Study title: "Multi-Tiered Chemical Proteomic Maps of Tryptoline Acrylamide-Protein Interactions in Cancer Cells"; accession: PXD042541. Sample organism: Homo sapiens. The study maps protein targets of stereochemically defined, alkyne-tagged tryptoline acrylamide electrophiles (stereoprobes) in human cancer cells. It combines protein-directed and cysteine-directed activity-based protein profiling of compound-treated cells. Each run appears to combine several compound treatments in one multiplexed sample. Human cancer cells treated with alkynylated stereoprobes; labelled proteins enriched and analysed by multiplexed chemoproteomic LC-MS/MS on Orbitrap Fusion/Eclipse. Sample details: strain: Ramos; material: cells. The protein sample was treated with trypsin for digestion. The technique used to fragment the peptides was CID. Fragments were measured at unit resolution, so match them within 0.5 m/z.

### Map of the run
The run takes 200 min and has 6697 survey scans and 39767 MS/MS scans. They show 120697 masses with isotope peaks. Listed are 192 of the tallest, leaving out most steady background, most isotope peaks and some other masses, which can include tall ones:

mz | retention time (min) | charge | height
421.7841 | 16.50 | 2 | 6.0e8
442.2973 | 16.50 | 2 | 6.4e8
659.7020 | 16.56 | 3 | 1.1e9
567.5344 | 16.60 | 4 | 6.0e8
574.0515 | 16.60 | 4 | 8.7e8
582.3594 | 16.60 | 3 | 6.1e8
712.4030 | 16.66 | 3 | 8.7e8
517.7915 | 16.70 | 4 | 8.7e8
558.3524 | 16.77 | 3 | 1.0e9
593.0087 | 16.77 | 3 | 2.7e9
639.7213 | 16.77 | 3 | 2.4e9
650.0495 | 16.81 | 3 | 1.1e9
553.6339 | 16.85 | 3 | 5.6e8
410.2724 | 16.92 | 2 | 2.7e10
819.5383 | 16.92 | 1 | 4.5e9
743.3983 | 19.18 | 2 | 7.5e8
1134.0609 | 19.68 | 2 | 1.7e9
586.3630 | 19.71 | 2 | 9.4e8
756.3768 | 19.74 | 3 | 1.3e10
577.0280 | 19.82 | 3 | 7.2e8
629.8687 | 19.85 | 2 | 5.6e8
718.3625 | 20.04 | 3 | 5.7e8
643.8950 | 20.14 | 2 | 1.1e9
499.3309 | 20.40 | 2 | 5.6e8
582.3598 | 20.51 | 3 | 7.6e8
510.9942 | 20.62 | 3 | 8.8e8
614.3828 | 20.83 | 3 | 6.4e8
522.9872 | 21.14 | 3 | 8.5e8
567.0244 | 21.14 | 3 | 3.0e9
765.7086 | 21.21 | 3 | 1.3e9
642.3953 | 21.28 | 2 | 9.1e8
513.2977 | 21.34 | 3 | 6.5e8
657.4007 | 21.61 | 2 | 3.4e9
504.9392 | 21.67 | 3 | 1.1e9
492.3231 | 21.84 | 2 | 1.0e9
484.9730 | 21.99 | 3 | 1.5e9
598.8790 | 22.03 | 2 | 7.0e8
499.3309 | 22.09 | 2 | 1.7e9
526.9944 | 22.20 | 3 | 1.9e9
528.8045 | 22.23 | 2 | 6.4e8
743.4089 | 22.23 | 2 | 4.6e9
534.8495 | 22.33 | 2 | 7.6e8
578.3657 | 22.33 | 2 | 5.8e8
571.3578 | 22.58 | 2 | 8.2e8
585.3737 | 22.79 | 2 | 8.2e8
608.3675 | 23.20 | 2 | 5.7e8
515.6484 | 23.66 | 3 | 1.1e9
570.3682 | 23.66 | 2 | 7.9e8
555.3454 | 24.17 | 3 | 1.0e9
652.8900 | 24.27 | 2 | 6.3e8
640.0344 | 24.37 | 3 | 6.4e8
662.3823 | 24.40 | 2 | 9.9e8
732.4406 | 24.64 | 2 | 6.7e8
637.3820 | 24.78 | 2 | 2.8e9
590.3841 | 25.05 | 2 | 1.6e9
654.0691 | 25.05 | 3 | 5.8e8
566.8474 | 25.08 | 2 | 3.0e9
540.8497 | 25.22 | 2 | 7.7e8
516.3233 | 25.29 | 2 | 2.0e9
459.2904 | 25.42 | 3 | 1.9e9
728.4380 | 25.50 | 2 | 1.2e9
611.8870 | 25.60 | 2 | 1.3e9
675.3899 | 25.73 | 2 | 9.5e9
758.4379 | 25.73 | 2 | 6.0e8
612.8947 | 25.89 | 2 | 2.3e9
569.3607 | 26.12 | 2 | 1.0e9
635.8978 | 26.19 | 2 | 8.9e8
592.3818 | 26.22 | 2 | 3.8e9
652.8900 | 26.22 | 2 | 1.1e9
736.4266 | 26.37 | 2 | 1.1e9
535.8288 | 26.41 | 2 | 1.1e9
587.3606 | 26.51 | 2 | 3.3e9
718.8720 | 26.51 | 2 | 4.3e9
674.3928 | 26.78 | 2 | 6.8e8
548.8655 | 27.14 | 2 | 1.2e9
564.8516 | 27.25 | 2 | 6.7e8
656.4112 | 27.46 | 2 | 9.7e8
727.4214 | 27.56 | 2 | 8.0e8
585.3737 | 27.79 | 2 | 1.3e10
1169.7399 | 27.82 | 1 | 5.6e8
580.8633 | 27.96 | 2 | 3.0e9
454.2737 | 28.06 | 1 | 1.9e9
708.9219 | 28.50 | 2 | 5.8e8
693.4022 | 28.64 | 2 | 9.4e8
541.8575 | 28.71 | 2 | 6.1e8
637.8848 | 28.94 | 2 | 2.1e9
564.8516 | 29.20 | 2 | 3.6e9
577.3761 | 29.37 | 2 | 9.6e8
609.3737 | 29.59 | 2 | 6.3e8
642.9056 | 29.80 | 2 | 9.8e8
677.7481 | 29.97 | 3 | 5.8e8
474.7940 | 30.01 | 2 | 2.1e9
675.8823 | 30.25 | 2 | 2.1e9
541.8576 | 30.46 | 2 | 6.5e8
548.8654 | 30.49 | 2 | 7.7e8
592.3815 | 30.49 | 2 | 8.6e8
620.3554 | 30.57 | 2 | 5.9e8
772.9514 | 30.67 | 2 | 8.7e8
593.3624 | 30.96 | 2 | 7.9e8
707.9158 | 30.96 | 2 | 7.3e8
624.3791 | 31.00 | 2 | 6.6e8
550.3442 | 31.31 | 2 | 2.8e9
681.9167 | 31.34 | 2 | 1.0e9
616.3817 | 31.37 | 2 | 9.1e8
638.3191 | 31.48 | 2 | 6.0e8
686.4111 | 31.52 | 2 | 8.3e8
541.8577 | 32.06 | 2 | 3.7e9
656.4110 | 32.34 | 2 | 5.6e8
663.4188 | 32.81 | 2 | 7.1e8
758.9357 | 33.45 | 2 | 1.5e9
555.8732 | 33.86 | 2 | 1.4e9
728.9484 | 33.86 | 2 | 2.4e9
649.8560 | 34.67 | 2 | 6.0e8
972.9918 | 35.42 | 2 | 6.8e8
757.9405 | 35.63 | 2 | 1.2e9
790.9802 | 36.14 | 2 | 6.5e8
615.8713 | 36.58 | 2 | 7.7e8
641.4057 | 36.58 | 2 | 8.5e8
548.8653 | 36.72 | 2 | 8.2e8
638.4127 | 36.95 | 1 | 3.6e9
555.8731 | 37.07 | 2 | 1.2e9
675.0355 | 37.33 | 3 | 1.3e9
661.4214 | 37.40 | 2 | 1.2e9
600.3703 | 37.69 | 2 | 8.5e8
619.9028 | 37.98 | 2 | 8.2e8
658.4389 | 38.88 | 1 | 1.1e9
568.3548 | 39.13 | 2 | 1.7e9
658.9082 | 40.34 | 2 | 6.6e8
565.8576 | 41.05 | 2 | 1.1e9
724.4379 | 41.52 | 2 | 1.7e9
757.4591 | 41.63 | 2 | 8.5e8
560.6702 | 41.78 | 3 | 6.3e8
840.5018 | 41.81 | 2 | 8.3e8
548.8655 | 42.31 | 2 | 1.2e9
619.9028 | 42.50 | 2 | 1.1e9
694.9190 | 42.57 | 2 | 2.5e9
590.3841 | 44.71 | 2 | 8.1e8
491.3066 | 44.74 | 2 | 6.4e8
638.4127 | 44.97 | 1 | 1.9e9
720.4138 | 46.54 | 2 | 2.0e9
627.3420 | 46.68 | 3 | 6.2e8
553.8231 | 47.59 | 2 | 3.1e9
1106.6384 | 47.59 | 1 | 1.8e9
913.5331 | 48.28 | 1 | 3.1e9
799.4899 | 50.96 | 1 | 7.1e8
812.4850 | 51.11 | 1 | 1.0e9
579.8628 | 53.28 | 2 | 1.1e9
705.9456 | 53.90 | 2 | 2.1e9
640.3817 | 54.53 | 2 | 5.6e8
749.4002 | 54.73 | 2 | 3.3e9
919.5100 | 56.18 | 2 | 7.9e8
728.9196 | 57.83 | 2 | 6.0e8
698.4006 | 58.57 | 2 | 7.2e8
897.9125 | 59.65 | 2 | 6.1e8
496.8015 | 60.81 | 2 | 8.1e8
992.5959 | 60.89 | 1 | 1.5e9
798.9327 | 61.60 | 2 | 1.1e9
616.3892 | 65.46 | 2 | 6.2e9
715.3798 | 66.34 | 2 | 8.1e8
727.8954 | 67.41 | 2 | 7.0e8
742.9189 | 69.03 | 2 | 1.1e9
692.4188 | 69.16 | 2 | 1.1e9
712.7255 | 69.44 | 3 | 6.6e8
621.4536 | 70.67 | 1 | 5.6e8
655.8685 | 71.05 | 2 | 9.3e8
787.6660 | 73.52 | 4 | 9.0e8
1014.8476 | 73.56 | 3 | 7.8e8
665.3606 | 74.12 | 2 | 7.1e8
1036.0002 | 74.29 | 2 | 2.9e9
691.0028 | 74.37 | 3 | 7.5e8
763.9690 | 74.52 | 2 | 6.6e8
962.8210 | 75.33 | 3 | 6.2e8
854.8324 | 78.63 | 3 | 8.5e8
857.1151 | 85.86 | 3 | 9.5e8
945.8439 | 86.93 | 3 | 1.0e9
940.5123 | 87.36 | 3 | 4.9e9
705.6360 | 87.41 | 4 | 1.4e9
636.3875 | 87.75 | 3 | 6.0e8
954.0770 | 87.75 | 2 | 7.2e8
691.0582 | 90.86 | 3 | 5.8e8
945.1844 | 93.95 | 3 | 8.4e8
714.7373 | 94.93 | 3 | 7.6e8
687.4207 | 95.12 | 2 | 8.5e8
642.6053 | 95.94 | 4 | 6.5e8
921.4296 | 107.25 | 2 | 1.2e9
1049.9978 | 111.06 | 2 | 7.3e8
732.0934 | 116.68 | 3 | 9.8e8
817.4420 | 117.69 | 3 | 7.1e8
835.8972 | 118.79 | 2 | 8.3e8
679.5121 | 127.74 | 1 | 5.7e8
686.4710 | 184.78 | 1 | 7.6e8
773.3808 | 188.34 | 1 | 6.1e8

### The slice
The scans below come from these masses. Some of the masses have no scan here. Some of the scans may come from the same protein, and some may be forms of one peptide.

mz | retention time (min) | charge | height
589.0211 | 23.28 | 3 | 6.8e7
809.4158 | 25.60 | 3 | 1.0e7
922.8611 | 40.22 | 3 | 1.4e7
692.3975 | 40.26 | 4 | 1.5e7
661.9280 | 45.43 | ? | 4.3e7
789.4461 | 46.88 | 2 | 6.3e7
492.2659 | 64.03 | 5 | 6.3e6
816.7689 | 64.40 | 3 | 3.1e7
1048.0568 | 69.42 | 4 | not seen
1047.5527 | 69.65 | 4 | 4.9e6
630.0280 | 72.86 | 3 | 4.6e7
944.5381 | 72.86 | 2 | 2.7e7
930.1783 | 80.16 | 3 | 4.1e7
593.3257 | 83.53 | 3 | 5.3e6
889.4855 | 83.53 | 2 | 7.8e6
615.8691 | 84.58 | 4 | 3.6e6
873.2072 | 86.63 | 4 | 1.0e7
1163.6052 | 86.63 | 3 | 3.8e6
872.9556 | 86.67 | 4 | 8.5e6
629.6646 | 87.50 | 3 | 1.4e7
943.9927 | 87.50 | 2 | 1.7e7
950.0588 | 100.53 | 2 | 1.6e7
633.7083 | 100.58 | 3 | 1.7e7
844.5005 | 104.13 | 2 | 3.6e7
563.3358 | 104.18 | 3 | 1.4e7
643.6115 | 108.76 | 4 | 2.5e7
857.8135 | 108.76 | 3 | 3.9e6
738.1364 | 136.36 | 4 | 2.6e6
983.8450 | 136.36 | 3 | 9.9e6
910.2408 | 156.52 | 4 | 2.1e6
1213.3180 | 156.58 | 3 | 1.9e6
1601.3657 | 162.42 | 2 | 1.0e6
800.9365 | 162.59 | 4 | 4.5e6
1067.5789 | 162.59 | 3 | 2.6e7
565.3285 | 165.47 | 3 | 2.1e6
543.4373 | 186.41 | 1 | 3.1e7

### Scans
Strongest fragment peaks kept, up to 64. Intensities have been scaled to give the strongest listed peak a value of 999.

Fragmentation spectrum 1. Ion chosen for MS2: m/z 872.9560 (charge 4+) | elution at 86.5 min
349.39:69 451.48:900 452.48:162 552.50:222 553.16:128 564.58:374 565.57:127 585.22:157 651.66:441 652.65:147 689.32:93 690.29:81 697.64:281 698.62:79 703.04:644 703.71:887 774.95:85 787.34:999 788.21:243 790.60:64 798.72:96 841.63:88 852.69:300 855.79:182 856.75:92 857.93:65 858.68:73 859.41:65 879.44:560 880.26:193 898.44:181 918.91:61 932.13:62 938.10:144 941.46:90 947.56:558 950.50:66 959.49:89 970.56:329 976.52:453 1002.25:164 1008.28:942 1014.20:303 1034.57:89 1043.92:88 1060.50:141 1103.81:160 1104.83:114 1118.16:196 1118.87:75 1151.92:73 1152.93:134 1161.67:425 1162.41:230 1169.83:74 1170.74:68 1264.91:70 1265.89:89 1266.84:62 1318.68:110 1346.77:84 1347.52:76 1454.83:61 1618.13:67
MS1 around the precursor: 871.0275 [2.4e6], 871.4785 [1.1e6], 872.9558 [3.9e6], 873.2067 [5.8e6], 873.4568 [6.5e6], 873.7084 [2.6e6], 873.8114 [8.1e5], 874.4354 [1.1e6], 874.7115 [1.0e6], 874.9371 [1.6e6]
Possible sequences:
#1 [TMTpro]-HSPAPPPDPGFPAPSPPPADSPSEGFSLK[TMTpro] | strong, 90%
Peak annotations: 787.34 b13²⁺; 451.48 y1; 703.04 b11²⁺; 879.44 b15²⁺; 651.66 y3; 564.58 y2; 697.64 b4; 552.50 b8²⁺; 855.79 y5; 452.48 y1 iso1; 1103.81 b8; 585.22 y8²⁺; 652.65 y3 iso1; 1060.50 b19²⁺; 565.57 y2 iso1; 1104.83 b8 iso1; 798.72 y4; 856.75 y5 iso1; 959.49 y16²⁺; 698.62 b4 iso1; 1151.92 y8-NH3; 349.39 b4²⁺; 1618.13 y13-H2O; 918.91 b16-H2O²⁺

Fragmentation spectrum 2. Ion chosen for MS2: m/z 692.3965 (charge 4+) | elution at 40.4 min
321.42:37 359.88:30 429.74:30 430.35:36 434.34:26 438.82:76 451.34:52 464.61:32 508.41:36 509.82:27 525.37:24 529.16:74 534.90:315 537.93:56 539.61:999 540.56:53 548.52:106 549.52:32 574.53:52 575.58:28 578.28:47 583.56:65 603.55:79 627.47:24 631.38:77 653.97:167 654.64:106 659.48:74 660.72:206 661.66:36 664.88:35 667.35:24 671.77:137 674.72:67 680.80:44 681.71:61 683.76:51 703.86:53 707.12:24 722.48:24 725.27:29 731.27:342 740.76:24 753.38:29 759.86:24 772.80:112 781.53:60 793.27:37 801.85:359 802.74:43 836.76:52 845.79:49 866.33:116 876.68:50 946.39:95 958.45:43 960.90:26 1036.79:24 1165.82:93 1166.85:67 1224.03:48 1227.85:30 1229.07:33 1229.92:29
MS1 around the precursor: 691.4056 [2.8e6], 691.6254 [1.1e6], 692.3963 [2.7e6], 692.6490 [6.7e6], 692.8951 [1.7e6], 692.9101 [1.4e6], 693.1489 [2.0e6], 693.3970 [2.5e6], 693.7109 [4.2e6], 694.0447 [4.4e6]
Possible sequences:
#1 [TMTpro]-ELNNTC[Carbamidomethyl]EPVVTQPK[TMTpro]PK[TMTpro] | very strong, 99%
Peak annotations: 539.61 y4²⁺; 801.85 y9²⁺; 731.27 b10²⁺; 534.90 y9³⁺; 653.97 y6²⁺; 866.33 y10²⁺; 548.52 y2; 946.39 y11²⁺; 1165.82 b7; 1166.85 b7 iso1; 451.34 y1; 549.52 y2 iso1

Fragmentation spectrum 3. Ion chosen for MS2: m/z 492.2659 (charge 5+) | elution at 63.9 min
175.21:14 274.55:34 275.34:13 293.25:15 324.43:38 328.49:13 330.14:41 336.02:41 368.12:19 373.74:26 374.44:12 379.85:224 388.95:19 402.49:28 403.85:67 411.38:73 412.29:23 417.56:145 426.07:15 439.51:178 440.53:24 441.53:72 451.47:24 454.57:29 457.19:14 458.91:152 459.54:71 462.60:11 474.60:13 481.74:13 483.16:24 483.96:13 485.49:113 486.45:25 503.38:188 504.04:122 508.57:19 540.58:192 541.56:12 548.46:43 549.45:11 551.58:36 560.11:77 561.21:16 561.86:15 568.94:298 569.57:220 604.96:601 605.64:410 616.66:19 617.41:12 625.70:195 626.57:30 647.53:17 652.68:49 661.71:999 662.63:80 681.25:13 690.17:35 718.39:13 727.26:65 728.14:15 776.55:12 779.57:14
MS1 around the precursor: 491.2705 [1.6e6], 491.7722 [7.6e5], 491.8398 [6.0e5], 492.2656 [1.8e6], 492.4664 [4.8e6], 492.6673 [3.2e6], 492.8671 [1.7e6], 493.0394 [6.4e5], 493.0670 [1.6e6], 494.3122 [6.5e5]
Possible sequences:
#1 [TMTpro]-RQDVLYELMQTEVHHVR | very strong, 99%
Peak annotations: 661.71 b8²⁺; 604.96 b7²⁺; 568.94 y9²⁺; 625.70 y10²⁺; 540.58 b6²⁺; 503.38 y8²⁺; 439.51 y7²⁺; 458.91 b5²⁺; 417.56 y10³⁺; 411.38 y3; 548.46 y4; 412.29 y3 iso1; 549.45 y4 iso1

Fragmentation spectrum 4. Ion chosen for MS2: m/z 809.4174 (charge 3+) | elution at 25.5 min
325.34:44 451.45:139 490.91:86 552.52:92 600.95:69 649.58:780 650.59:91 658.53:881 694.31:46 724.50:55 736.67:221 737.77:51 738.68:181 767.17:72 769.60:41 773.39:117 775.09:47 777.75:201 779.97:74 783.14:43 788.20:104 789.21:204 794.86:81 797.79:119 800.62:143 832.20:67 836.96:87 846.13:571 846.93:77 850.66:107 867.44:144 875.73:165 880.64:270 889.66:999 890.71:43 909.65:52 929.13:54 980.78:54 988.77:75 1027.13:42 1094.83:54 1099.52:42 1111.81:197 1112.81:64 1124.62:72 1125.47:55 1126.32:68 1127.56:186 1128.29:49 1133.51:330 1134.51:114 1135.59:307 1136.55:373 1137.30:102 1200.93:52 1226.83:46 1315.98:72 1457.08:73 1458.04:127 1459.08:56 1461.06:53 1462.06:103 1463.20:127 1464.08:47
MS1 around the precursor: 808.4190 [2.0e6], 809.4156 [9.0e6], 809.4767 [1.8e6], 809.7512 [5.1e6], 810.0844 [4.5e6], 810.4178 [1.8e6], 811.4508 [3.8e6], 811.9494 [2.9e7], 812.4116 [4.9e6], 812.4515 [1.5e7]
Possible sequences:
#1 [TMTpro]-RAETFAGYDC[Carbamidomethyl]TNSPTK[TMTpro] | very strong, 99%
Peak annotations: 889.66 b13²⁺; 658.53 b9²⁺; 649.58 y3; 846.13 b12²⁺; 880.64 b13-H2O²⁺; 736.67 y4; 789.21 b11²⁺; 1111.81 y7; 738.68 b10²⁺; 451.45 y1; 850.66 y5; 552.52 y2; 650.59 y3 iso1; 836.96 b12-H2O²⁺; 490.91 b6²⁺; 988.77 b15²⁺; 779.97 b11-H2O²⁺; 600.95 b8²⁺; 1112.81 y7 iso1; 929.13 b14-H2O²⁺; 980.78 b6; 909.65 b5; 737.77 y4 iso1; 1226.83 y8; 325.34 y3²⁺

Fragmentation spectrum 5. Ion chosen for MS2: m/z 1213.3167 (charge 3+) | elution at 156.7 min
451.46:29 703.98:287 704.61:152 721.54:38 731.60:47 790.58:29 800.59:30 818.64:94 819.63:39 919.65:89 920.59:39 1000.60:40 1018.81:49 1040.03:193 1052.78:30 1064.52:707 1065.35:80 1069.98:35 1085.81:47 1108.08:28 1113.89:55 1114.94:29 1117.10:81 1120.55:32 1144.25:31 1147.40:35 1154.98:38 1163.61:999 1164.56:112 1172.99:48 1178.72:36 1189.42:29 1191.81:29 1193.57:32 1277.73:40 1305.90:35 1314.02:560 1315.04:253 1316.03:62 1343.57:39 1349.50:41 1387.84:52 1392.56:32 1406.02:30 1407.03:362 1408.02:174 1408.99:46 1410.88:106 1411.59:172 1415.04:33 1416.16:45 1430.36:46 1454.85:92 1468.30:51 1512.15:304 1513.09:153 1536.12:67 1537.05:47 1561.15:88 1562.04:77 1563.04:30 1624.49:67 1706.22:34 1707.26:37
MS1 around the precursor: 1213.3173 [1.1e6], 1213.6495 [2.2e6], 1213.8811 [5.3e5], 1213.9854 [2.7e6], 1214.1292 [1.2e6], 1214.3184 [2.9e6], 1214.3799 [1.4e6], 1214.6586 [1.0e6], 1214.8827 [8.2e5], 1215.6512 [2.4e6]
Possible sequences:
#1 [TMTpro]-SPEISPGLEVPTPPVQGLEPPVLEC[Carbamidomethyl]MEK[TMTpro] | strong, 90%
Peak annotations: 1064.52 y16²⁺; 1314.02 b10; 1407.03 y9; 1512.15 b12; 1315.04 b10 iso1; 1408.02 y9 iso1; 1513.09 b12 iso1; 1410.88 b11 or y23²⁺; 818.64 b5; 1117.10 b19²⁺; 1536.12 y10; 1113.89 y6; 731.60 b4; 1085.81 b8; 1537.05 y10 iso1; 1000.60 y5; 819.63 b5 iso1; 451.46 y1

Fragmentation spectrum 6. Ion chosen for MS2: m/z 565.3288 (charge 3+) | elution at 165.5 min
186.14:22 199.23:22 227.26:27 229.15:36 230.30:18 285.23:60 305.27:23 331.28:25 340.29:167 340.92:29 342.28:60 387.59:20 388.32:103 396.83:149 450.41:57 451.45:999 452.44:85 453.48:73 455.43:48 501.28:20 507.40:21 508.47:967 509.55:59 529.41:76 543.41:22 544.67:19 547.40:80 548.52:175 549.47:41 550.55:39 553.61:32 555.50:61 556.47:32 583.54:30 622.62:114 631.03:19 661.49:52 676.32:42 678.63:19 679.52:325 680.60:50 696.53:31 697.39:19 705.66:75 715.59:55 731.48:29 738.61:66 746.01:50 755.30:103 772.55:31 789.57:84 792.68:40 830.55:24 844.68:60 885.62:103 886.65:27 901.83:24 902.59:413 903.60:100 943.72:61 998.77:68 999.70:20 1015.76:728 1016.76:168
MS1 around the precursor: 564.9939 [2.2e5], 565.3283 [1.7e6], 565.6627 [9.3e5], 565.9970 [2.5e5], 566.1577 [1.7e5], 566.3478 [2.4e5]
Possible sequences:
#1 NAVDEFLLLLDK[TMTpro] | very strong, 99%
Peak annotations: 451.45 y1; 508.47 b9²⁺; 1015.76 b9; 902.59 b8; 679.52 y3; 548.52 y2-H2O; 1016.76 b9 iso1; 340.29 y3²⁺; 396.83 y4²⁺; 622.62 b11²⁺; 755.30 y10²⁺; 903.60 b8 iso1; 452.44 y1 iso1; 789.57 b7; 529.41 b5; 705.66 y9²⁺; 285.23 b3; 680.60 y3 iso1; 792.68 y4; 583.54 y7²⁺; 186.14 b2

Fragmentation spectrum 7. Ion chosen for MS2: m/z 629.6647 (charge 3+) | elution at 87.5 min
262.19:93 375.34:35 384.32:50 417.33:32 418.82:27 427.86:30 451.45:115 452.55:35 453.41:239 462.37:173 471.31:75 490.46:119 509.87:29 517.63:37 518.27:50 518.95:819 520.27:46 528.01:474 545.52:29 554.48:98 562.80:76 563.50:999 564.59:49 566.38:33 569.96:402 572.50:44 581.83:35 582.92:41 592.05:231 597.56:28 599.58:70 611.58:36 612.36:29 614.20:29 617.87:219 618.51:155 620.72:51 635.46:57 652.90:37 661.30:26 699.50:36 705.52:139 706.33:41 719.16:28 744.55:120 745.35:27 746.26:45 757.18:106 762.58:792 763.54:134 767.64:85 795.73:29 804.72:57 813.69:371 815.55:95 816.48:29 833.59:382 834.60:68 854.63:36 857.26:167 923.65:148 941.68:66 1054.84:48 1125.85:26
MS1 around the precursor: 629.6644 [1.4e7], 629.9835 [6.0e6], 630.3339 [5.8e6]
Possible sequences:
#1 [TMTpro]-DSLFSSLAGSQDLSR | very strong, 99%
Peak annotations: 563.50 b8²⁺; 518.95 b7-H2O²⁺; 762.58 y7; 528.01 b7²⁺; 833.59 y8; 813.69 b13²⁺; 592.05 b9²⁺; 857.26 b14²⁺; 618.51 y5; 923.65 b6-H2O; 705.52 y6; 763.54 y7 iso1; 744.55 y7-H2O; 490.46 y4; 757.18 b12²⁺; 554.48 b8-H2O²⁺; 815.55 y8-H2O; 262.19 y2; 767.64 b4; 834.60 y8 iso1; 941.68 b6; 635.46 b10²⁺; 1054.84 b7; 706.33 y6 iso1; 517.63 y10²⁺; 854.63 b5; 699.50 b11²⁺; 375.34 y3; 417.33 y8²⁺; 816.48 y8-H2O iso1; 1125.85 b8

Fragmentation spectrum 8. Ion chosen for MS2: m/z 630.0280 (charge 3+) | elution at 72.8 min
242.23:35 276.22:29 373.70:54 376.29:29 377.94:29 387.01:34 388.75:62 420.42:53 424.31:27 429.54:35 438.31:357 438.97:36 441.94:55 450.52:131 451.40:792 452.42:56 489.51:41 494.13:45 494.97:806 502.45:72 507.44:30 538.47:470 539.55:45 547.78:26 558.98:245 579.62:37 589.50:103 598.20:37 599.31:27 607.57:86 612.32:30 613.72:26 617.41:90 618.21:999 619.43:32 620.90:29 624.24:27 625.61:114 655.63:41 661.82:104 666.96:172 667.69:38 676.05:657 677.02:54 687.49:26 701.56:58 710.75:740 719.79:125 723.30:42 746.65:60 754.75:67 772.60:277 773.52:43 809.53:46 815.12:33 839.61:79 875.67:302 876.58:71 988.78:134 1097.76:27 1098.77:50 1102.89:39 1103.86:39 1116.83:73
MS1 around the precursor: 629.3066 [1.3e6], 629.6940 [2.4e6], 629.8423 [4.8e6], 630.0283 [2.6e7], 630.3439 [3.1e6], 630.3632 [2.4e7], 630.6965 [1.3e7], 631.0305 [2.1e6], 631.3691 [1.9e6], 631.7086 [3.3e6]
Possible sequences:
#1 [TMTpro]-ALQEELQFSSK[TMTpro] | very strong, 99%
Peak annotations: 494.97 b6²⁺; 451.40 y1; 710.75 b10-H2O²⁺; 676.05 b9²⁺; 538.47 y2; 438.31 b5²⁺; 875.67 b5; 772.60 y4; 558.98 b7²⁺; 666.96 b9-H2O²⁺; 988.78 b6; 719.79 b10²⁺; 625.61 y3; 589.50 a3; 617.41 b3; 607.57 y3-H2O; 1116.83 b7; 876.58 b5 iso1; 746.65 b4; 452.42 y1 iso1; 1098.77 b7-H2O; 539.55 y2 iso1; 773.52 y4 iso1; 489.51 b2; 507.44 y6²⁺; 376.29 b1

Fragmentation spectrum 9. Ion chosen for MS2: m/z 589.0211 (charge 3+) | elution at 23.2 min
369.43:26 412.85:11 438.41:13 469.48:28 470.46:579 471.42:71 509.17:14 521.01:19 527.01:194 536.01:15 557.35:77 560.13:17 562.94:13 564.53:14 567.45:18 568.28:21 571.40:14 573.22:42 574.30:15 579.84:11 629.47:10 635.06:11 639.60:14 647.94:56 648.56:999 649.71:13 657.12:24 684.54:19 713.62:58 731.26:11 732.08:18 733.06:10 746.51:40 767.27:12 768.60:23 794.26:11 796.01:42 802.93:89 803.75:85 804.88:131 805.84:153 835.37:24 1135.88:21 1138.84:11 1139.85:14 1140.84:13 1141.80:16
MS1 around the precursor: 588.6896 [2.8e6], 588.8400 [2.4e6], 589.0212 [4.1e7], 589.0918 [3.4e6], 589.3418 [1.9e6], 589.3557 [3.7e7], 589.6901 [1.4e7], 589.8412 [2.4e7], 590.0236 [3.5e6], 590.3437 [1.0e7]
Possible sequences:
#1 [TMTpro]-K[TMTpro]SLDQDPVVR | very strong, 99%
Peak annotations: 648.56 b6²⁺; 470.46 y4; 527.01 b4²⁺; 713.62 y6; 796.01 b9²⁺; 746.51 b8²⁺; 469.48 b3²⁺; 369.43 b1²⁺; 568.28 y5-NH3

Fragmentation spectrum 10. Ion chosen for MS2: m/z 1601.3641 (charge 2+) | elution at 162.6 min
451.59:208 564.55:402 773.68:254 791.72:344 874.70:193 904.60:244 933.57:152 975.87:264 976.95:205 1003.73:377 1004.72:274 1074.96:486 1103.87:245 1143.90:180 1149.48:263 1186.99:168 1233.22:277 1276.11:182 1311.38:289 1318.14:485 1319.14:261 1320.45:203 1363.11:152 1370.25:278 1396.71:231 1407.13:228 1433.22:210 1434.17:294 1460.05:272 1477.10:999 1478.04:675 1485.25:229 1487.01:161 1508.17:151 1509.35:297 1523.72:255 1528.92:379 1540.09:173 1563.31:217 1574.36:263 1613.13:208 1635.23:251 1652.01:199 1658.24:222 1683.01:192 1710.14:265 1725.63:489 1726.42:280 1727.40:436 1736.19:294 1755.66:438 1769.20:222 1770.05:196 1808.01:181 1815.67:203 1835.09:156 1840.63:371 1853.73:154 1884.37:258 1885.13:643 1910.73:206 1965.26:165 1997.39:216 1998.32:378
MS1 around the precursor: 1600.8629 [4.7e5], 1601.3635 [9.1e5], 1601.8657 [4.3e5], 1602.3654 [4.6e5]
Possible sequences:
#1 [TMTpro]-IIQNTEAGTEDYEDLTQALNLIK[TMTpro] selected as M+1 | strong, 95%
Peak annotations: 1477.10 b11; 1478.04 b11 iso1; 1074.96 b7; 1318.14 y9; 564.55 y2; 1003.73 b6; 791.72 y4; 1004.72 b6 iso1; 975.87 y6; 1319.14 y9 iso1; 773.68 b4; 1103.87 y7; 451.59 y1; 976.95 y6 iso1; 874.70 b5; 1186.99 y8-H2O

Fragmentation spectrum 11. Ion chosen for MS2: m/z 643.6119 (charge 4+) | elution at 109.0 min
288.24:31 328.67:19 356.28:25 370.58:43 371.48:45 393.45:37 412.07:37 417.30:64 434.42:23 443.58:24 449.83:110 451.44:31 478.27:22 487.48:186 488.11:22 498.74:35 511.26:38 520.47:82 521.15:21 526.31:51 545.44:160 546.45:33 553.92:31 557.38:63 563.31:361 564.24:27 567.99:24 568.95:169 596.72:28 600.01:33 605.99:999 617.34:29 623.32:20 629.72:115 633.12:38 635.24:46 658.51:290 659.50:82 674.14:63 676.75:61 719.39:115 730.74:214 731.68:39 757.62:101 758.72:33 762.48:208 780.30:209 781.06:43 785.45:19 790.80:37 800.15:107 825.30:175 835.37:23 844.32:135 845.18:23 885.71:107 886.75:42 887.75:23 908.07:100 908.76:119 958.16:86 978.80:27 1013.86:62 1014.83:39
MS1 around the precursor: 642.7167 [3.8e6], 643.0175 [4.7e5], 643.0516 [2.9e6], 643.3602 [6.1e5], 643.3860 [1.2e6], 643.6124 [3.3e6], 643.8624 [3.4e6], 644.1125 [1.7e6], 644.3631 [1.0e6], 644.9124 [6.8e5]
Possible sequences:
#1 [TMTpro]-DHVEPDHVLIVQQVLQELR | very strong, 99%
Peak annotations: 605.99 b13³⁺; 563.31 b12³⁺; 658.51 y5; 730.74 b10²⁺; 780.30 b11²⁺; 762.48 b17³⁺; 487.48 b10³⁺; 545.44 y4; 844.32 b12²⁺; 719.39 b16³⁺ or y12²⁺; 449.83 b9³⁺; 800.15 b18³⁺; 885.71 y7; 757.62 y6; 908.07 b13²⁺; 659.50 y5 iso1; 417.30 y3; 674.14 b9²⁺; 557.38 b2; 886.75 y7 iso1; 546.45 y4 iso1; 758.72 y6 iso1; 288.24 y2; 785.45 b4

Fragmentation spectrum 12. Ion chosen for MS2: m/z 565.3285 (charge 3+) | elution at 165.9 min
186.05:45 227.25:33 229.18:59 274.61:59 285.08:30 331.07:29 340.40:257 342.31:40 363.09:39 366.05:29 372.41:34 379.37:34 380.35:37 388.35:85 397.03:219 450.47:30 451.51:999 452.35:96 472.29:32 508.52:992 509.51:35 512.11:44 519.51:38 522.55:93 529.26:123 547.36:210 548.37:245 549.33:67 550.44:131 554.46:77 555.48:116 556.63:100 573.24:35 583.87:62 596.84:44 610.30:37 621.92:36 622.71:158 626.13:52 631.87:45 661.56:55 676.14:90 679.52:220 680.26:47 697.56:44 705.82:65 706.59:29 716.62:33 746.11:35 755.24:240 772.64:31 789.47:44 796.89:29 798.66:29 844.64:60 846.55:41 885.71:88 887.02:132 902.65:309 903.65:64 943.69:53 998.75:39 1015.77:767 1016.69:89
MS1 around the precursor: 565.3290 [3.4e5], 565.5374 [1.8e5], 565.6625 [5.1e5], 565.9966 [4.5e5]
The same precursor as scan 6 and at about the same time. Recurring here: scan 6's b9, b9²⁺, b11²⁺, y1, y3, y3²⁺, y4²⁺ and y10²⁺.
Possible sequences:
#1 NAVDEFLLLLDK[TMTpro] | very strong, 99%
Peak annotations: 451.51 y1; 508.52 b9²⁺; 1015.77 b9; 902.65 b8; 340.40 y3²⁺; 548.37 y2-H2O; 755.24 y10²⁺; 679.52 y3; 397.03 y4²⁺; 622.71 b11²⁺; 529.26 b5; 452.35 y1 iso1; 1016.69 b9 iso1; 549.33 y2-H2O iso1; 903.65 b8 iso1; 661.56 y3-H2O; 789.47 b7

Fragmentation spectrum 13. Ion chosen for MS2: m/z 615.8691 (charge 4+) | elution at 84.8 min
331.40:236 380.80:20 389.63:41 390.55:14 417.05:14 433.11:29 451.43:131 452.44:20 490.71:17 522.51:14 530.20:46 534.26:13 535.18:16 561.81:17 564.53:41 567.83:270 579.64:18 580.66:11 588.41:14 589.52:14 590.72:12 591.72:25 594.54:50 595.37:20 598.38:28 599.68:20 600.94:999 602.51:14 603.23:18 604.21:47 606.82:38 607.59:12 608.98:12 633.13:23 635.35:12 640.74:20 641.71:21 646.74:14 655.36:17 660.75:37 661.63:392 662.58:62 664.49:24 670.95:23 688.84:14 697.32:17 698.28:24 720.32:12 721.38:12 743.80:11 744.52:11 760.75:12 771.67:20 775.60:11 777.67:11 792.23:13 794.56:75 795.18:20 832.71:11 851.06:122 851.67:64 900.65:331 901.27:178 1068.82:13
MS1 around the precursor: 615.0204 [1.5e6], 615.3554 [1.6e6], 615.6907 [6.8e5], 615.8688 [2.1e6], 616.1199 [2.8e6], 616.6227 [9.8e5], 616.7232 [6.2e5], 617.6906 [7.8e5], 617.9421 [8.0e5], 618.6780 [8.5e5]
Possible sequences:
#1 [TMTpro]-EK[TMTpro]ENLSYDLVPLK[TMTpro] | very strong, 98%
Peak annotations: 661.63 y3; 900.65 b10²⁺; 567.83 y7-H2O²⁺ or y7-NH3²⁺; 331.40 y3²⁺; 451.43 y1; 851.06 b9²⁺; 794.56 b8²⁺; 662.58 y3 iso1; 564.53 y2; 452.44 y1 iso1

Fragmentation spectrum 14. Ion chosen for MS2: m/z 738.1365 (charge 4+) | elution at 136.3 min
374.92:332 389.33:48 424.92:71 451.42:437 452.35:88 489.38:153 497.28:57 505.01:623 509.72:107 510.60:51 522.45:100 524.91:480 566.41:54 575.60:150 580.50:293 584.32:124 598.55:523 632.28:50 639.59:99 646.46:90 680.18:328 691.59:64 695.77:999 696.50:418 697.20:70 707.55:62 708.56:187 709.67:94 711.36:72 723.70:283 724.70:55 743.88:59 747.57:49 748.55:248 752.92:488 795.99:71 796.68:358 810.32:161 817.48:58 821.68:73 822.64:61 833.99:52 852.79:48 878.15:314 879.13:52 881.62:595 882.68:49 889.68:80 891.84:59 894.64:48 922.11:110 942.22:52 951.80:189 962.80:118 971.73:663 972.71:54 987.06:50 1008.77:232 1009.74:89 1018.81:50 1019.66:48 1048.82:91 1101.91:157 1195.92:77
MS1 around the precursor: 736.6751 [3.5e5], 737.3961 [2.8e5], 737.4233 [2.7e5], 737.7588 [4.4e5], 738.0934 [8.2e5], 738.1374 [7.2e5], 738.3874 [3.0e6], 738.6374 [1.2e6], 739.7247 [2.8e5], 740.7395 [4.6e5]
Possible sequences:
#1 [TMTpro]-GPFELEAFYSDPQGVPYPEAK[TMTpro] | very strong, 99%
Peak annotations: 695.77 y10²⁺; 971.73 b15²⁺; 505.01 y6²⁺; 598.55 b8²⁺; 752.92 y11²⁺; 451.42 y1; 796.68 y12²⁺; 374.92 y4²⁺; 878.15 y13²⁺; 723.70 b10²⁺; 748.55 y4; 1008.77 y6; 951.80 y14²⁺; 1101.91 b17²⁺; 489.38 b6²⁺; 962.80 b15-H2O²⁺; 922.11 b14²⁺; 522.45 y2; 1048.82 b7; 1009.74 y6 iso1; 452.35 y1 iso1; 987.06 y15²⁺; 894.64 y5-NH3

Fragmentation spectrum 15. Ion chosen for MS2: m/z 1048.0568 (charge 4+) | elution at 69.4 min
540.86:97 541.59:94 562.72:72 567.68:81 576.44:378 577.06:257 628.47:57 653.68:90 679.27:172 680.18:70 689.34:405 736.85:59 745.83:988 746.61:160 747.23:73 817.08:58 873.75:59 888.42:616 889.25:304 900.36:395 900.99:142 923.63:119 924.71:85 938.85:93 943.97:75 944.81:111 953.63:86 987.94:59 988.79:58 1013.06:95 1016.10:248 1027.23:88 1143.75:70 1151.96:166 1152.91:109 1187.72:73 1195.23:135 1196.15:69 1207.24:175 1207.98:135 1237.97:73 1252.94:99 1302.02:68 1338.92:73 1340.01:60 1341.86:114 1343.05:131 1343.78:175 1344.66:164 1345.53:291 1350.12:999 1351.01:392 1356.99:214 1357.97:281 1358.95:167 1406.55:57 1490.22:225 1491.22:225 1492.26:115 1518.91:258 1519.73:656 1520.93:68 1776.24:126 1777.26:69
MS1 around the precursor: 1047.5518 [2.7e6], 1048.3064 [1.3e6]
Possible sequences:
#1 [TMTpro]-K[TMTpro]QNTAPGALPPDTLAEAQPPSHPPSFN[Deamidated]GEGLEGPR selected as M+2 | weak, 60%
#2 [TMTpro]-K[TMTpro]QNTAPGALPPDTLAEAQPPSHPPSFNGEGLEGPR selected as M+3 | very weak, 10%
#3 [TMTpro]-K[TMTpro]QNTAPGALPPDTLAEAQ[Deamidated]PPSHPPSFNGEGLEGPR selected as M+2 | very weak, 5%
A deamidated peptide is hard to tell from a heavier isotope of the unmodified one.
Peak annotations, taking the likeliest candidate: 1350.12 y26²⁺; 745.83 b9²⁺; 888.42 y17²⁺; 689.34 b8²⁺; 900.36 b12²⁺ or y26³⁺; 576.44 b5²⁺; 1357.97 y13; 1518.91 y30²⁺; 1490.22 b9; 1491.22 b9 iso1; 1358.95 y13 iso1; 1151.96 b5; 1195.23 y23²⁺; 1776.24 y17; 1152.91 b5 iso1; 1252.94 y24²⁺; 653.68 b7²⁺; 1187.72 b29³⁺; 1777.26 y17 iso1; 628.47 y6; 1406.55 y27²⁺

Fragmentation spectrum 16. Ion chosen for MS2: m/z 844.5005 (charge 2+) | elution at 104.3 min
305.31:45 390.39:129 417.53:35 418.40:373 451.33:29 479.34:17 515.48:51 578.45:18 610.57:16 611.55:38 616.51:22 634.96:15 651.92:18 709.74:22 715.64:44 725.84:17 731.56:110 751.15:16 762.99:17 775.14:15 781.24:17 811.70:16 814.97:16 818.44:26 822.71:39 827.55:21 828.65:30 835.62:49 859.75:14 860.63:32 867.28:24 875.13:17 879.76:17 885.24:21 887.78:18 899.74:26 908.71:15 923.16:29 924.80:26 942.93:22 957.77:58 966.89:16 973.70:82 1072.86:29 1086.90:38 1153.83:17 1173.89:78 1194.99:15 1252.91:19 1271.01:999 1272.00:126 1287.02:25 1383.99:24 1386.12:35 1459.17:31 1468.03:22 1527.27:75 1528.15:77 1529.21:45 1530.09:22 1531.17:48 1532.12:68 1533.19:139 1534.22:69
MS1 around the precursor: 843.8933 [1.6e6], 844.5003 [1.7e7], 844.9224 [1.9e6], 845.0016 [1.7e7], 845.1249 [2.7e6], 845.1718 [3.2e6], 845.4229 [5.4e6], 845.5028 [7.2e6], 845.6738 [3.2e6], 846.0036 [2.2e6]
Possible sequences:
#1 [TMTpro]-LPTVLESELVQR | very strong, 99%
Peak annotations: 1271.01 y11; 418.40 b1; 390.39 a1; 1272.00 y11 iso1; 731.56 y6; 973.70 y8; 957.77 b6; 835.62 p-H2O²⁺; 715.64 b4; 1386.12 b10; 860.63 y7; 828.65 b5; 1072.86 y9; 1287.02 b9; 616.51 b3

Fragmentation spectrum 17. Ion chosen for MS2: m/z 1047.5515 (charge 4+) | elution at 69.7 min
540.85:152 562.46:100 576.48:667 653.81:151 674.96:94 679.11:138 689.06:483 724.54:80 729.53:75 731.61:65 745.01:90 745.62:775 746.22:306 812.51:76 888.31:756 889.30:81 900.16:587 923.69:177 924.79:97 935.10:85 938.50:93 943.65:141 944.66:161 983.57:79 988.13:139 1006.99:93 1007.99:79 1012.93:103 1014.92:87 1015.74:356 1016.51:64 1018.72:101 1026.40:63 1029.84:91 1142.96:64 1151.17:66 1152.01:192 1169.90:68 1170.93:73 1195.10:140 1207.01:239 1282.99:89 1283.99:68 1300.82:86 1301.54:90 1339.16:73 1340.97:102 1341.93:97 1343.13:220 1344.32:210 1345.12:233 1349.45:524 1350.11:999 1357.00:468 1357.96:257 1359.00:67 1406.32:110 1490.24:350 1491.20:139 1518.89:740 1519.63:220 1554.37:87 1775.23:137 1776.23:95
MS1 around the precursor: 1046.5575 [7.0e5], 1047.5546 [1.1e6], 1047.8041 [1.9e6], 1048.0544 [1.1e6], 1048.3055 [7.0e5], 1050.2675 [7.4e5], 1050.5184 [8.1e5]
Possible sequences:
#1 [TMTpro]-K[TMTpro]QNTAPGALPPDTLAEAQPPSHPPSFN[Deamidated]GEGLEGPR | weak, 45%
#2 [TMTpro]-K[TMTpro]QNTAPGALPPDTLAEAQ[Deamidated]PPSHPPSFNGEGLEGPR | very weak, 15%
The peaks do not settle the modification site.
Peak annotations, taking the likeliest candidate: 1350.11 y26²⁺; 745.62 b9²⁺; 888.31 y17²⁺; 1518.89 y30²⁺; 576.48 b5²⁺; 900.16 b12²⁺; 689.06 b8²⁺; 1490.24 b9; 1207.01 b18²⁺; 1152.01 b5; 653.81 b7²⁺; 943.65 y18-H2O²⁺; 988.13 y19²⁺; 1491.20 b9 iso1; 1406.32 y27²⁺; 1340.97 y26-H2O²⁺ or y13-NH3; 1301.54 y25²⁺; 1554.37 y31²⁺; 1151.17 y34³⁺; 1142.96 b17²⁺

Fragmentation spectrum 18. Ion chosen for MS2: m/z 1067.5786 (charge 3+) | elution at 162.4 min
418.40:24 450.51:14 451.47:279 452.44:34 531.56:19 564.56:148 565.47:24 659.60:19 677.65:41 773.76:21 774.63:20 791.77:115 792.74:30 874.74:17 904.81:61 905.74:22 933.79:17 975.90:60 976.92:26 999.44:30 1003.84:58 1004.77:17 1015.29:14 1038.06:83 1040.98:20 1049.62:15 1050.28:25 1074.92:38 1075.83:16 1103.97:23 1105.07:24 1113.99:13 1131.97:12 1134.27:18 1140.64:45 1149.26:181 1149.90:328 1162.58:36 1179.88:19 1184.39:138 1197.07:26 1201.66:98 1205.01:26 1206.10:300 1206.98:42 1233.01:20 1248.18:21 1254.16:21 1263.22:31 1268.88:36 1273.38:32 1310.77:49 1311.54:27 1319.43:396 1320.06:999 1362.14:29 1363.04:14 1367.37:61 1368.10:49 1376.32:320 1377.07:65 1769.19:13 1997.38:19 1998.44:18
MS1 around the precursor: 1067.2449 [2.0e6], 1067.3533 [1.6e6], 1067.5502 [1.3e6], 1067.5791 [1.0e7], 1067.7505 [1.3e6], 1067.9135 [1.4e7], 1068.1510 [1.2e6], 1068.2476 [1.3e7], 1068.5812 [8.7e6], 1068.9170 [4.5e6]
Possible sequences:
#1 [TMTpro]-IIQNTEAGTEDYEDLTQALNLIK[TMTpro] | very strong, 99%
Peak annotations: 1319.43 b21²⁺; 1206.10 b19²⁺; 451.47 y1; 1149.26 b18²⁺; 564.56 y2; 791.77 y4; 904.81 y5; 975.90 y6; 1003.84 b6; 677.65 y3; 1074.92 b7; 452.44 y1 iso1; 792.74 y4 iso1; 999.44 b15²⁺; 1205.01 y8; 976.92 y6 iso1; 418.40 b1; 565.47 y2 iso1; 1103.97 y7; 905.74 y5 iso1; 1233.01 b9; 531.56 b2; 874.74 b5; 1004.77 b6 iso1; 1075.83 b7 iso1

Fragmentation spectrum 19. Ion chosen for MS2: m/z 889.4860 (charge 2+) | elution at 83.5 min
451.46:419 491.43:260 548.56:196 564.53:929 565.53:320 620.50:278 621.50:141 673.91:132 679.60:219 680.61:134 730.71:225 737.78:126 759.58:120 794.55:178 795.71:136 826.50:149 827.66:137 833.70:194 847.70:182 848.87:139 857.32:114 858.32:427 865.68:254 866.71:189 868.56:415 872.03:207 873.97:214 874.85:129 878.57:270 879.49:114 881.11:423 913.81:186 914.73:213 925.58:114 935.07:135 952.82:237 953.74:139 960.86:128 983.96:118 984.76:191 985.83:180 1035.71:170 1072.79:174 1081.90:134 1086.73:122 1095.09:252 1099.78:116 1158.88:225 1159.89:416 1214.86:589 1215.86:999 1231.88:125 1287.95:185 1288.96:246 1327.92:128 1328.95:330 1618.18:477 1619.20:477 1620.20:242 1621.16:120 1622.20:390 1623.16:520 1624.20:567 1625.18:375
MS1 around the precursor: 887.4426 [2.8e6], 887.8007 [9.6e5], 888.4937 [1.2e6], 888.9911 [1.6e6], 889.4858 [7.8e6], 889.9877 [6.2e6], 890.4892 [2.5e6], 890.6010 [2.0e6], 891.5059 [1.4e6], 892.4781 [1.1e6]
Possible sequences:
#1 [TMTpro]-WESSASFDLK[TMTpro] | very strong, 99%
Peak annotations: 564.53 y2; 451.46 y1; 565.53 y2 iso1; 620.50 b2; 491.43 b1; 865.68 b5; 1158.88 y8; 679.60 y3; 984.76 y6; 913.81 y5; 1287.95 y9; 794.55 b4; 826.50 y4; 621.50 b2 iso1; 1327.92 b9; 1099.78 b7

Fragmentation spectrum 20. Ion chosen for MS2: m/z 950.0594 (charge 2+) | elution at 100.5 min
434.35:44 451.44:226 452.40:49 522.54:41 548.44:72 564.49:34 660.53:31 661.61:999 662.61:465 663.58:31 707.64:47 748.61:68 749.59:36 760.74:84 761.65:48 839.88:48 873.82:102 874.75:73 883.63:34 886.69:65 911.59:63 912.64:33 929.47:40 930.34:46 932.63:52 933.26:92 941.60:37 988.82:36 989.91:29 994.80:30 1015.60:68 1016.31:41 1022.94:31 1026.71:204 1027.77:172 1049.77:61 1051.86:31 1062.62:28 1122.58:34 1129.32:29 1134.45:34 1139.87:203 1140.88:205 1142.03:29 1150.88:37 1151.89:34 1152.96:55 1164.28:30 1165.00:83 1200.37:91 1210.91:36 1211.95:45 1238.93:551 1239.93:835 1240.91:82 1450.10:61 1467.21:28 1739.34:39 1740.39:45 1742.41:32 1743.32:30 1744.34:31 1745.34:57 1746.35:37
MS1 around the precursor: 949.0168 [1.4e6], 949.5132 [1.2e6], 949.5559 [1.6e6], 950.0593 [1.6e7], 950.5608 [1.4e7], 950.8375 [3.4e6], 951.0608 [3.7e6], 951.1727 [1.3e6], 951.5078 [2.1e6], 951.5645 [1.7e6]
Possible sequences:
#1 [TMTpro]-ENLSYDLVPLK[TMTpro] | very strong, 99%
Peak annotations: 661.61 y3 or b3; 1238.93 y8; 451.44 y1; 1026.71 b6; 1139.87 b7; 873.82 y5; 760.74 y4; 874.75 y5 iso1; 548.44 b2; 748.61 b4; 911.59 b5; 452.40 y1 iso1; 761.65 y4 iso1; 434.35 b1; 1210.91 a8; 749.59 b4 iso1; 988.82 y6; 883.63 a5; 564.49 y2; 912.64 b5 iso1

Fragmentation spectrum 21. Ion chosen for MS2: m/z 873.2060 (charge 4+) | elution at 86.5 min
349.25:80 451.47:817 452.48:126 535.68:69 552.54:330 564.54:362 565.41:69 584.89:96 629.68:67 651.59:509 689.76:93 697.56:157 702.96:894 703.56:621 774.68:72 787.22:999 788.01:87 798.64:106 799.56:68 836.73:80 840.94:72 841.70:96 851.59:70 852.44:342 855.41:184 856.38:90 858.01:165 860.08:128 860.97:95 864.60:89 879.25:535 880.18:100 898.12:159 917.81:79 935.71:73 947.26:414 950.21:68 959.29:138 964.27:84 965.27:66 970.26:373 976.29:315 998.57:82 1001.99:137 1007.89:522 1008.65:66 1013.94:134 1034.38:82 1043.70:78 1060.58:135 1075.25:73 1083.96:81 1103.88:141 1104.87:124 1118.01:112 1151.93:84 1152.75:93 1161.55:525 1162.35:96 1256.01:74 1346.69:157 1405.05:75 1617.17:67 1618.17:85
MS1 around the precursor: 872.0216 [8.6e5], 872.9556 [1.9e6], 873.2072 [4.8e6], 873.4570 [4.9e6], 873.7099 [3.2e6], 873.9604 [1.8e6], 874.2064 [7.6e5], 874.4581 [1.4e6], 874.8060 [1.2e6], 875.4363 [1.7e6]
Possible sequences:
#1 [TMTpro]-HSPAPPPDPGFPAPSPPPADSPSEGFSLK[TMTpro] selected as M+1 | very strong, 99%
Peak annotations: 787.22 b13²⁺; 702.96 b11²⁺; 451.47 y1; 879.25 b15²⁺; 1161.55 b21²⁺; 651.59 y3; 564.54 y2; 552.54 b8²⁺; 976.29 b17²⁺; 697.56 b4; 959.29 y16²⁺; 452.48 y1 iso1; 1118.01 b20²⁺; 798.64 y4; 584.89 y8²⁺; 1034.38 y18-H2O²⁺; 349.25 b4²⁺; 1256.01 y9; 565.41 y2 iso1; 799.56 y4 iso1; 950.21 y16-H2O²⁺; 629.68 b10²⁺

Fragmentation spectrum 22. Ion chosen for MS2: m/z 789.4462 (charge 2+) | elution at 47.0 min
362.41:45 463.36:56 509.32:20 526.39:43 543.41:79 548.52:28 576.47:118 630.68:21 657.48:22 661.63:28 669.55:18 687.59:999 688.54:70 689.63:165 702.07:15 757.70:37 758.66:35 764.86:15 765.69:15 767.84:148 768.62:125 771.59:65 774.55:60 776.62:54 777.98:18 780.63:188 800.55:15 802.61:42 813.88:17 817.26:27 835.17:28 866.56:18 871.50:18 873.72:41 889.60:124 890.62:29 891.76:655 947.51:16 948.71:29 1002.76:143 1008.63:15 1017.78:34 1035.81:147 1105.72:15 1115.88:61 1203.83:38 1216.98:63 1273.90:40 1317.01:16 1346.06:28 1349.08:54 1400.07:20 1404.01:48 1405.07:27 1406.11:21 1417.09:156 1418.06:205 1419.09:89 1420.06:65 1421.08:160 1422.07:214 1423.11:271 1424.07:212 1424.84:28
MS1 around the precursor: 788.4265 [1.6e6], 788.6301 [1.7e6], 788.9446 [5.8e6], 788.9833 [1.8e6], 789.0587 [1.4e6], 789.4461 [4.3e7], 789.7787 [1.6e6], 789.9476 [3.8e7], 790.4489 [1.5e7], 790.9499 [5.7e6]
Possible sequences:
#1 [TMTpro]-GTLLSDGSPALSR | very strong, 99%
Peak annotations: 687.59 y7; 891.76 b6; 780.63 p-H2O²⁺; 689.63 b4; 1035.81 b8; 1002.76 y10; 889.60 y9; 576.47 b3; 543.41 y5; 688.54 y7 iso1; 1216.98 y12; 1115.88 y11; 463.36 b2; 776.62 b5; 1404.01 b12; 362.41 b1; 526.39 y5-NH3; 802.61 y8; 873.72 b6-H2O; 1203.83 b10; 1017.78 b8-H2O; 948.71 b7; 890.62 y9 iso1; 661.63 a4; 548.52 a3; 1405.07 b12 iso1; 630.68 y6; 1317.01 b11

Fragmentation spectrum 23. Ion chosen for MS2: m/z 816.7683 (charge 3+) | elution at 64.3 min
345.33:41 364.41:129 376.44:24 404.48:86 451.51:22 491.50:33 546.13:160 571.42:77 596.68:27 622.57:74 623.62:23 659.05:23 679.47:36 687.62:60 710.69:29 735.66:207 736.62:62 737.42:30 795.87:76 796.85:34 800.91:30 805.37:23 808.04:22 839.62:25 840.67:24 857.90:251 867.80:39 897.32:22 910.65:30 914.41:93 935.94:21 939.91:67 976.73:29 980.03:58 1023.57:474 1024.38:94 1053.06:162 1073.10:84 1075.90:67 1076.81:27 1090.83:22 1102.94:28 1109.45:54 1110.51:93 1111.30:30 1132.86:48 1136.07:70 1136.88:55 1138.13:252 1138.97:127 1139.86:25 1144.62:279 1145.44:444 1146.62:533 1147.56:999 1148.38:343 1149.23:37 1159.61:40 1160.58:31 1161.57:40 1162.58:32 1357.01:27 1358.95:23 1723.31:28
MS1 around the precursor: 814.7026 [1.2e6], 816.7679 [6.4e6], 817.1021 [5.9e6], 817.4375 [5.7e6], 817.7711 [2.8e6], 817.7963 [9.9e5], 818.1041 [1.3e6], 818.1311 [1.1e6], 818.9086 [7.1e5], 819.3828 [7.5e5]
Possible sequences:
#1 [TMTpro]-VSMLPSGVGPEYAERPEVAR | very strong, 99%
Peak annotations: 857.90 y16²⁺; 735.66 b4; 546.13 y9²⁺; 364.41 y6²⁺; 914.41 y17²⁺; 404.48 b1; 571.42 y5; 622.57 b3; 939.91 b15²⁺; 1075.90 b8; 736.62 b4 iso1; 687.62 y12²⁺; 1132.86 b9; 345.33 y3; 491.50 b2; 910.65 y8-NH3; 976.73 b7; 1076.81 b8 iso1; 839.62 y7-NH3; 376.44 a1; 659.05 y11²⁺; 1358.95 b11; 623.62 b3 iso1; 1090.83 y9

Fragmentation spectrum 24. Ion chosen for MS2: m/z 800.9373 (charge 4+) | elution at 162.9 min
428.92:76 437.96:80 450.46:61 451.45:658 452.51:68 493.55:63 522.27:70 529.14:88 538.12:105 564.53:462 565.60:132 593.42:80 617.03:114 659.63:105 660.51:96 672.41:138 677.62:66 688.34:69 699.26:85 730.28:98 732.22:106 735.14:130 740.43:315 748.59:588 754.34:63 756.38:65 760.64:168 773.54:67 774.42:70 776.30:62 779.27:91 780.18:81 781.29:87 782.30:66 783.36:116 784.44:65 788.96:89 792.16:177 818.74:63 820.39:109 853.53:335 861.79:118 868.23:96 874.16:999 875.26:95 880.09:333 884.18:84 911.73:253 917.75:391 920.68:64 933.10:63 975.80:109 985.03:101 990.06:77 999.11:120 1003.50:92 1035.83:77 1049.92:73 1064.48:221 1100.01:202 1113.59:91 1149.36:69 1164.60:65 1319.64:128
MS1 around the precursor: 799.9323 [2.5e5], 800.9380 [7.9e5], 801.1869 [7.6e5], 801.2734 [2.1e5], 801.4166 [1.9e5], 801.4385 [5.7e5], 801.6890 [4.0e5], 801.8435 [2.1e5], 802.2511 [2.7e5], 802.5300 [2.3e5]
The same neutral mass as scan 18, at another charge. Recurring here: scan 18's b15²⁺, b18²⁺, y1, y2, y3 and y6.
Possible sequences:
#1 [TMTpro]-IIQNTEAGTEDYEDLTQALNLIK[TMTpro] | very strong, 99%
Peak annotations: 451.45 y1; 564.53 y2; 911.73 y13-H2O²⁺; 1064.48 y16²⁺; 1100.01 y17²⁺; 565.60 y2 iso1; 999.11 b15²⁺; 820.39 b12²⁺; 975.80 y6; 538.12 b7²⁺; 985.03 y14²⁺; 990.06 b15-H2O²⁺; 1035.83 y15²⁺; 1049.92 b16²⁺; 1149.36 b18²⁺; 452.51 y1 iso1; 773.54 b4; 677.62 y3; 920.68 y13²⁺

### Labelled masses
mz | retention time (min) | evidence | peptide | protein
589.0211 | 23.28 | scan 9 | [TMTpro]-K[TMTpro]SLDQDPVVR | HSPH1
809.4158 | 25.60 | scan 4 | [TMTpro]-RAETFAGYDC[Carbamidomethyl]TNSPTK[TMTpro] | ARHGEF18
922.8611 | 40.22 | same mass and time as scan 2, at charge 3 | [TMTpro]-ELNNTC[Carbamidomethyl]EPVVTQPK[TMTpro]PK[TMTpro] | HSPH1
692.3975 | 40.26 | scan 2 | [TMTpro]-ELNNTC[Carbamidomethyl]EPVVTQPK[TMTpro]PK[TMTpro] | HSPH1
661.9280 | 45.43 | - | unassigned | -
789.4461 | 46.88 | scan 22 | [TMTpro]-GTLLSDGSPALSR | ARHGEF18
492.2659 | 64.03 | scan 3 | [TMTpro]-RQDVLYELMQTEVHHVR | ARHGEF18
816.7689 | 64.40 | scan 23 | [TMTpro]-VSMLPSGVGPEYAERPEVAR | ARHGEF18
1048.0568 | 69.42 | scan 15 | [TMTpro]-K[TMTpro]QNTAPGALPPDTLAEAQPPSHPPSFN[Deamidated]GEGLEGPR selected as M+2 (uncertain) | ARHGEF18, if the peptide is right
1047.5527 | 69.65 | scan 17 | [TMTpro]-K[TMTpro]QNTAPGALPPDTLAEAQPPSHPPSFN[Deamidated]GEGLEGPR (only a guess) | ARHGEF18, if the peptide is right
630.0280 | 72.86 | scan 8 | [TMTpro]-ALQEELQFSSK[TMTpro] | ARHGEF18
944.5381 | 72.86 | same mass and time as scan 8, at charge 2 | [TMTpro]-ALQEELQFSSK[TMTpro] | ARHGEF18
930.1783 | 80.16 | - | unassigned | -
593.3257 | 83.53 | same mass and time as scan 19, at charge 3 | [TMTpro]-WESSASFDLK[TMTpro] | ARHGEF18
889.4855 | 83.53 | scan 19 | [TMTpro]-WESSASFDLK[TMTpro] | ARHGEF18
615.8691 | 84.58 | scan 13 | [TMTpro]-EK[TMTpro]ENLSYDLVPLK[TMTpro] | HSPH1
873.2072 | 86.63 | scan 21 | [TMTpro]-HSPAPPPDPGFPAPSPPPADSPSEGFSLK[TMTpro] selected as M+1 | ARHGEF18
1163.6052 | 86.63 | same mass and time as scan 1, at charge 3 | [TMTpro]-HSPAPPPDPGFPAPSPPPADSPSEGFSLK[TMTpro] | ARHGEF18
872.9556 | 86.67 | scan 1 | [TMTpro]-HSPAPPPDPGFPAPSPPPADSPSEGFSLK[TMTpro] | ARHGEF18
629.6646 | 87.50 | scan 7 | [TMTpro]-DSLFSSLAGSQDLSR | ARHGEF18
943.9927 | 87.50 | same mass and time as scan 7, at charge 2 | [TMTpro]-DSLFSSLAGSQDLSR | ARHGEF18
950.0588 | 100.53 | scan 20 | [TMTpro]-ENLSYDLVPLK[TMTpro] | HSPH1
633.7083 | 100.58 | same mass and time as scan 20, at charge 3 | [TMTpro]-ENLSYDLVPLK[TMTpro] | HSPH1
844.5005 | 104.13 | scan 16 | [TMTpro]-LPTVLESELVQR | ARHGEF18
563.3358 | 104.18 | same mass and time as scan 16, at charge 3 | [TMTpro]-LPTVLESELVQR | ARHGEF18
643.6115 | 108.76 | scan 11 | [TMTpro]-DHVEPDHVLIVQQVLQELR | ARHGEF18
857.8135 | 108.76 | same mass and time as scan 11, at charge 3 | [TMTpro]-DHVEPDHVLIVQQVLQELR | ARHGEF18
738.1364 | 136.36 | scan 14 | [TMTpro]-GPFELEAFYSDPQGVPYPEAK[TMTpro] | HSPH1
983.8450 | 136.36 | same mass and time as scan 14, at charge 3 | [TMTpro]-GPFELEAFYSDPQGVPYPEAK[TMTpro] | HSPH1
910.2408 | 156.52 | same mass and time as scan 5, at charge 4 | [TMTpro]-SPEISPGLEVPTPPVQGLEPPVLEC[Carbamidomethyl]MEK[TMTpro] | ARHGEF18
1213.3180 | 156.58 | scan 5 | [TMTpro]-SPEISPGLEVPTPPVQGLEPPVLEC[Carbamidomethyl]MEK[TMTpro] | ARHGEF18
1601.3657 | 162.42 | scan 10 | [TMTpro]-IIQNTEAGTEDYEDLTQALNLIK[TMTpro] selected as M+1 | ARHGEF18
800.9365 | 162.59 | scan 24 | [TMTpro]-IIQNTEAGTEDYEDLTQALNLIK[TMTpro] | ARHGEF18
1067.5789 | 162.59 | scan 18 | [TMTpro]-IIQNTEAGTEDYEDLTQALNLIK[TMTpro] | ARHGEF18
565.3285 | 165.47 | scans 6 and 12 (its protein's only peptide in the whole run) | NAVDEFLLLLDK[TMTpro] | MALT1 (rests on one peptide)
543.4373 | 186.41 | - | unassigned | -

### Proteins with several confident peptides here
- Scans 1, 3, 4, 5, 7, 8, 10, 11, 16, 18, 19, 21, 22, 23 and 24: 12 peptides of Rho guanine nucleotide exchange factor 18 (ARHGEF18, Q6ZSZ5). These scans cover residues 62-76, 165-211, 331-343, 448-464, 476-486, 613-635, 909-924, 980-991, 1180-1199, 1259-1268 and 1298-1326 of its 1361 residues. Scans 15 and 17 may belong here too.
- Scans 2, 9, 13, 14 and 20: 5 peptides of Heat shock protein 105 kDa (HSPH1, Q92598). These scans cover residues 83-95, 438-458, 772-781 and 791-806 of its 858 residues.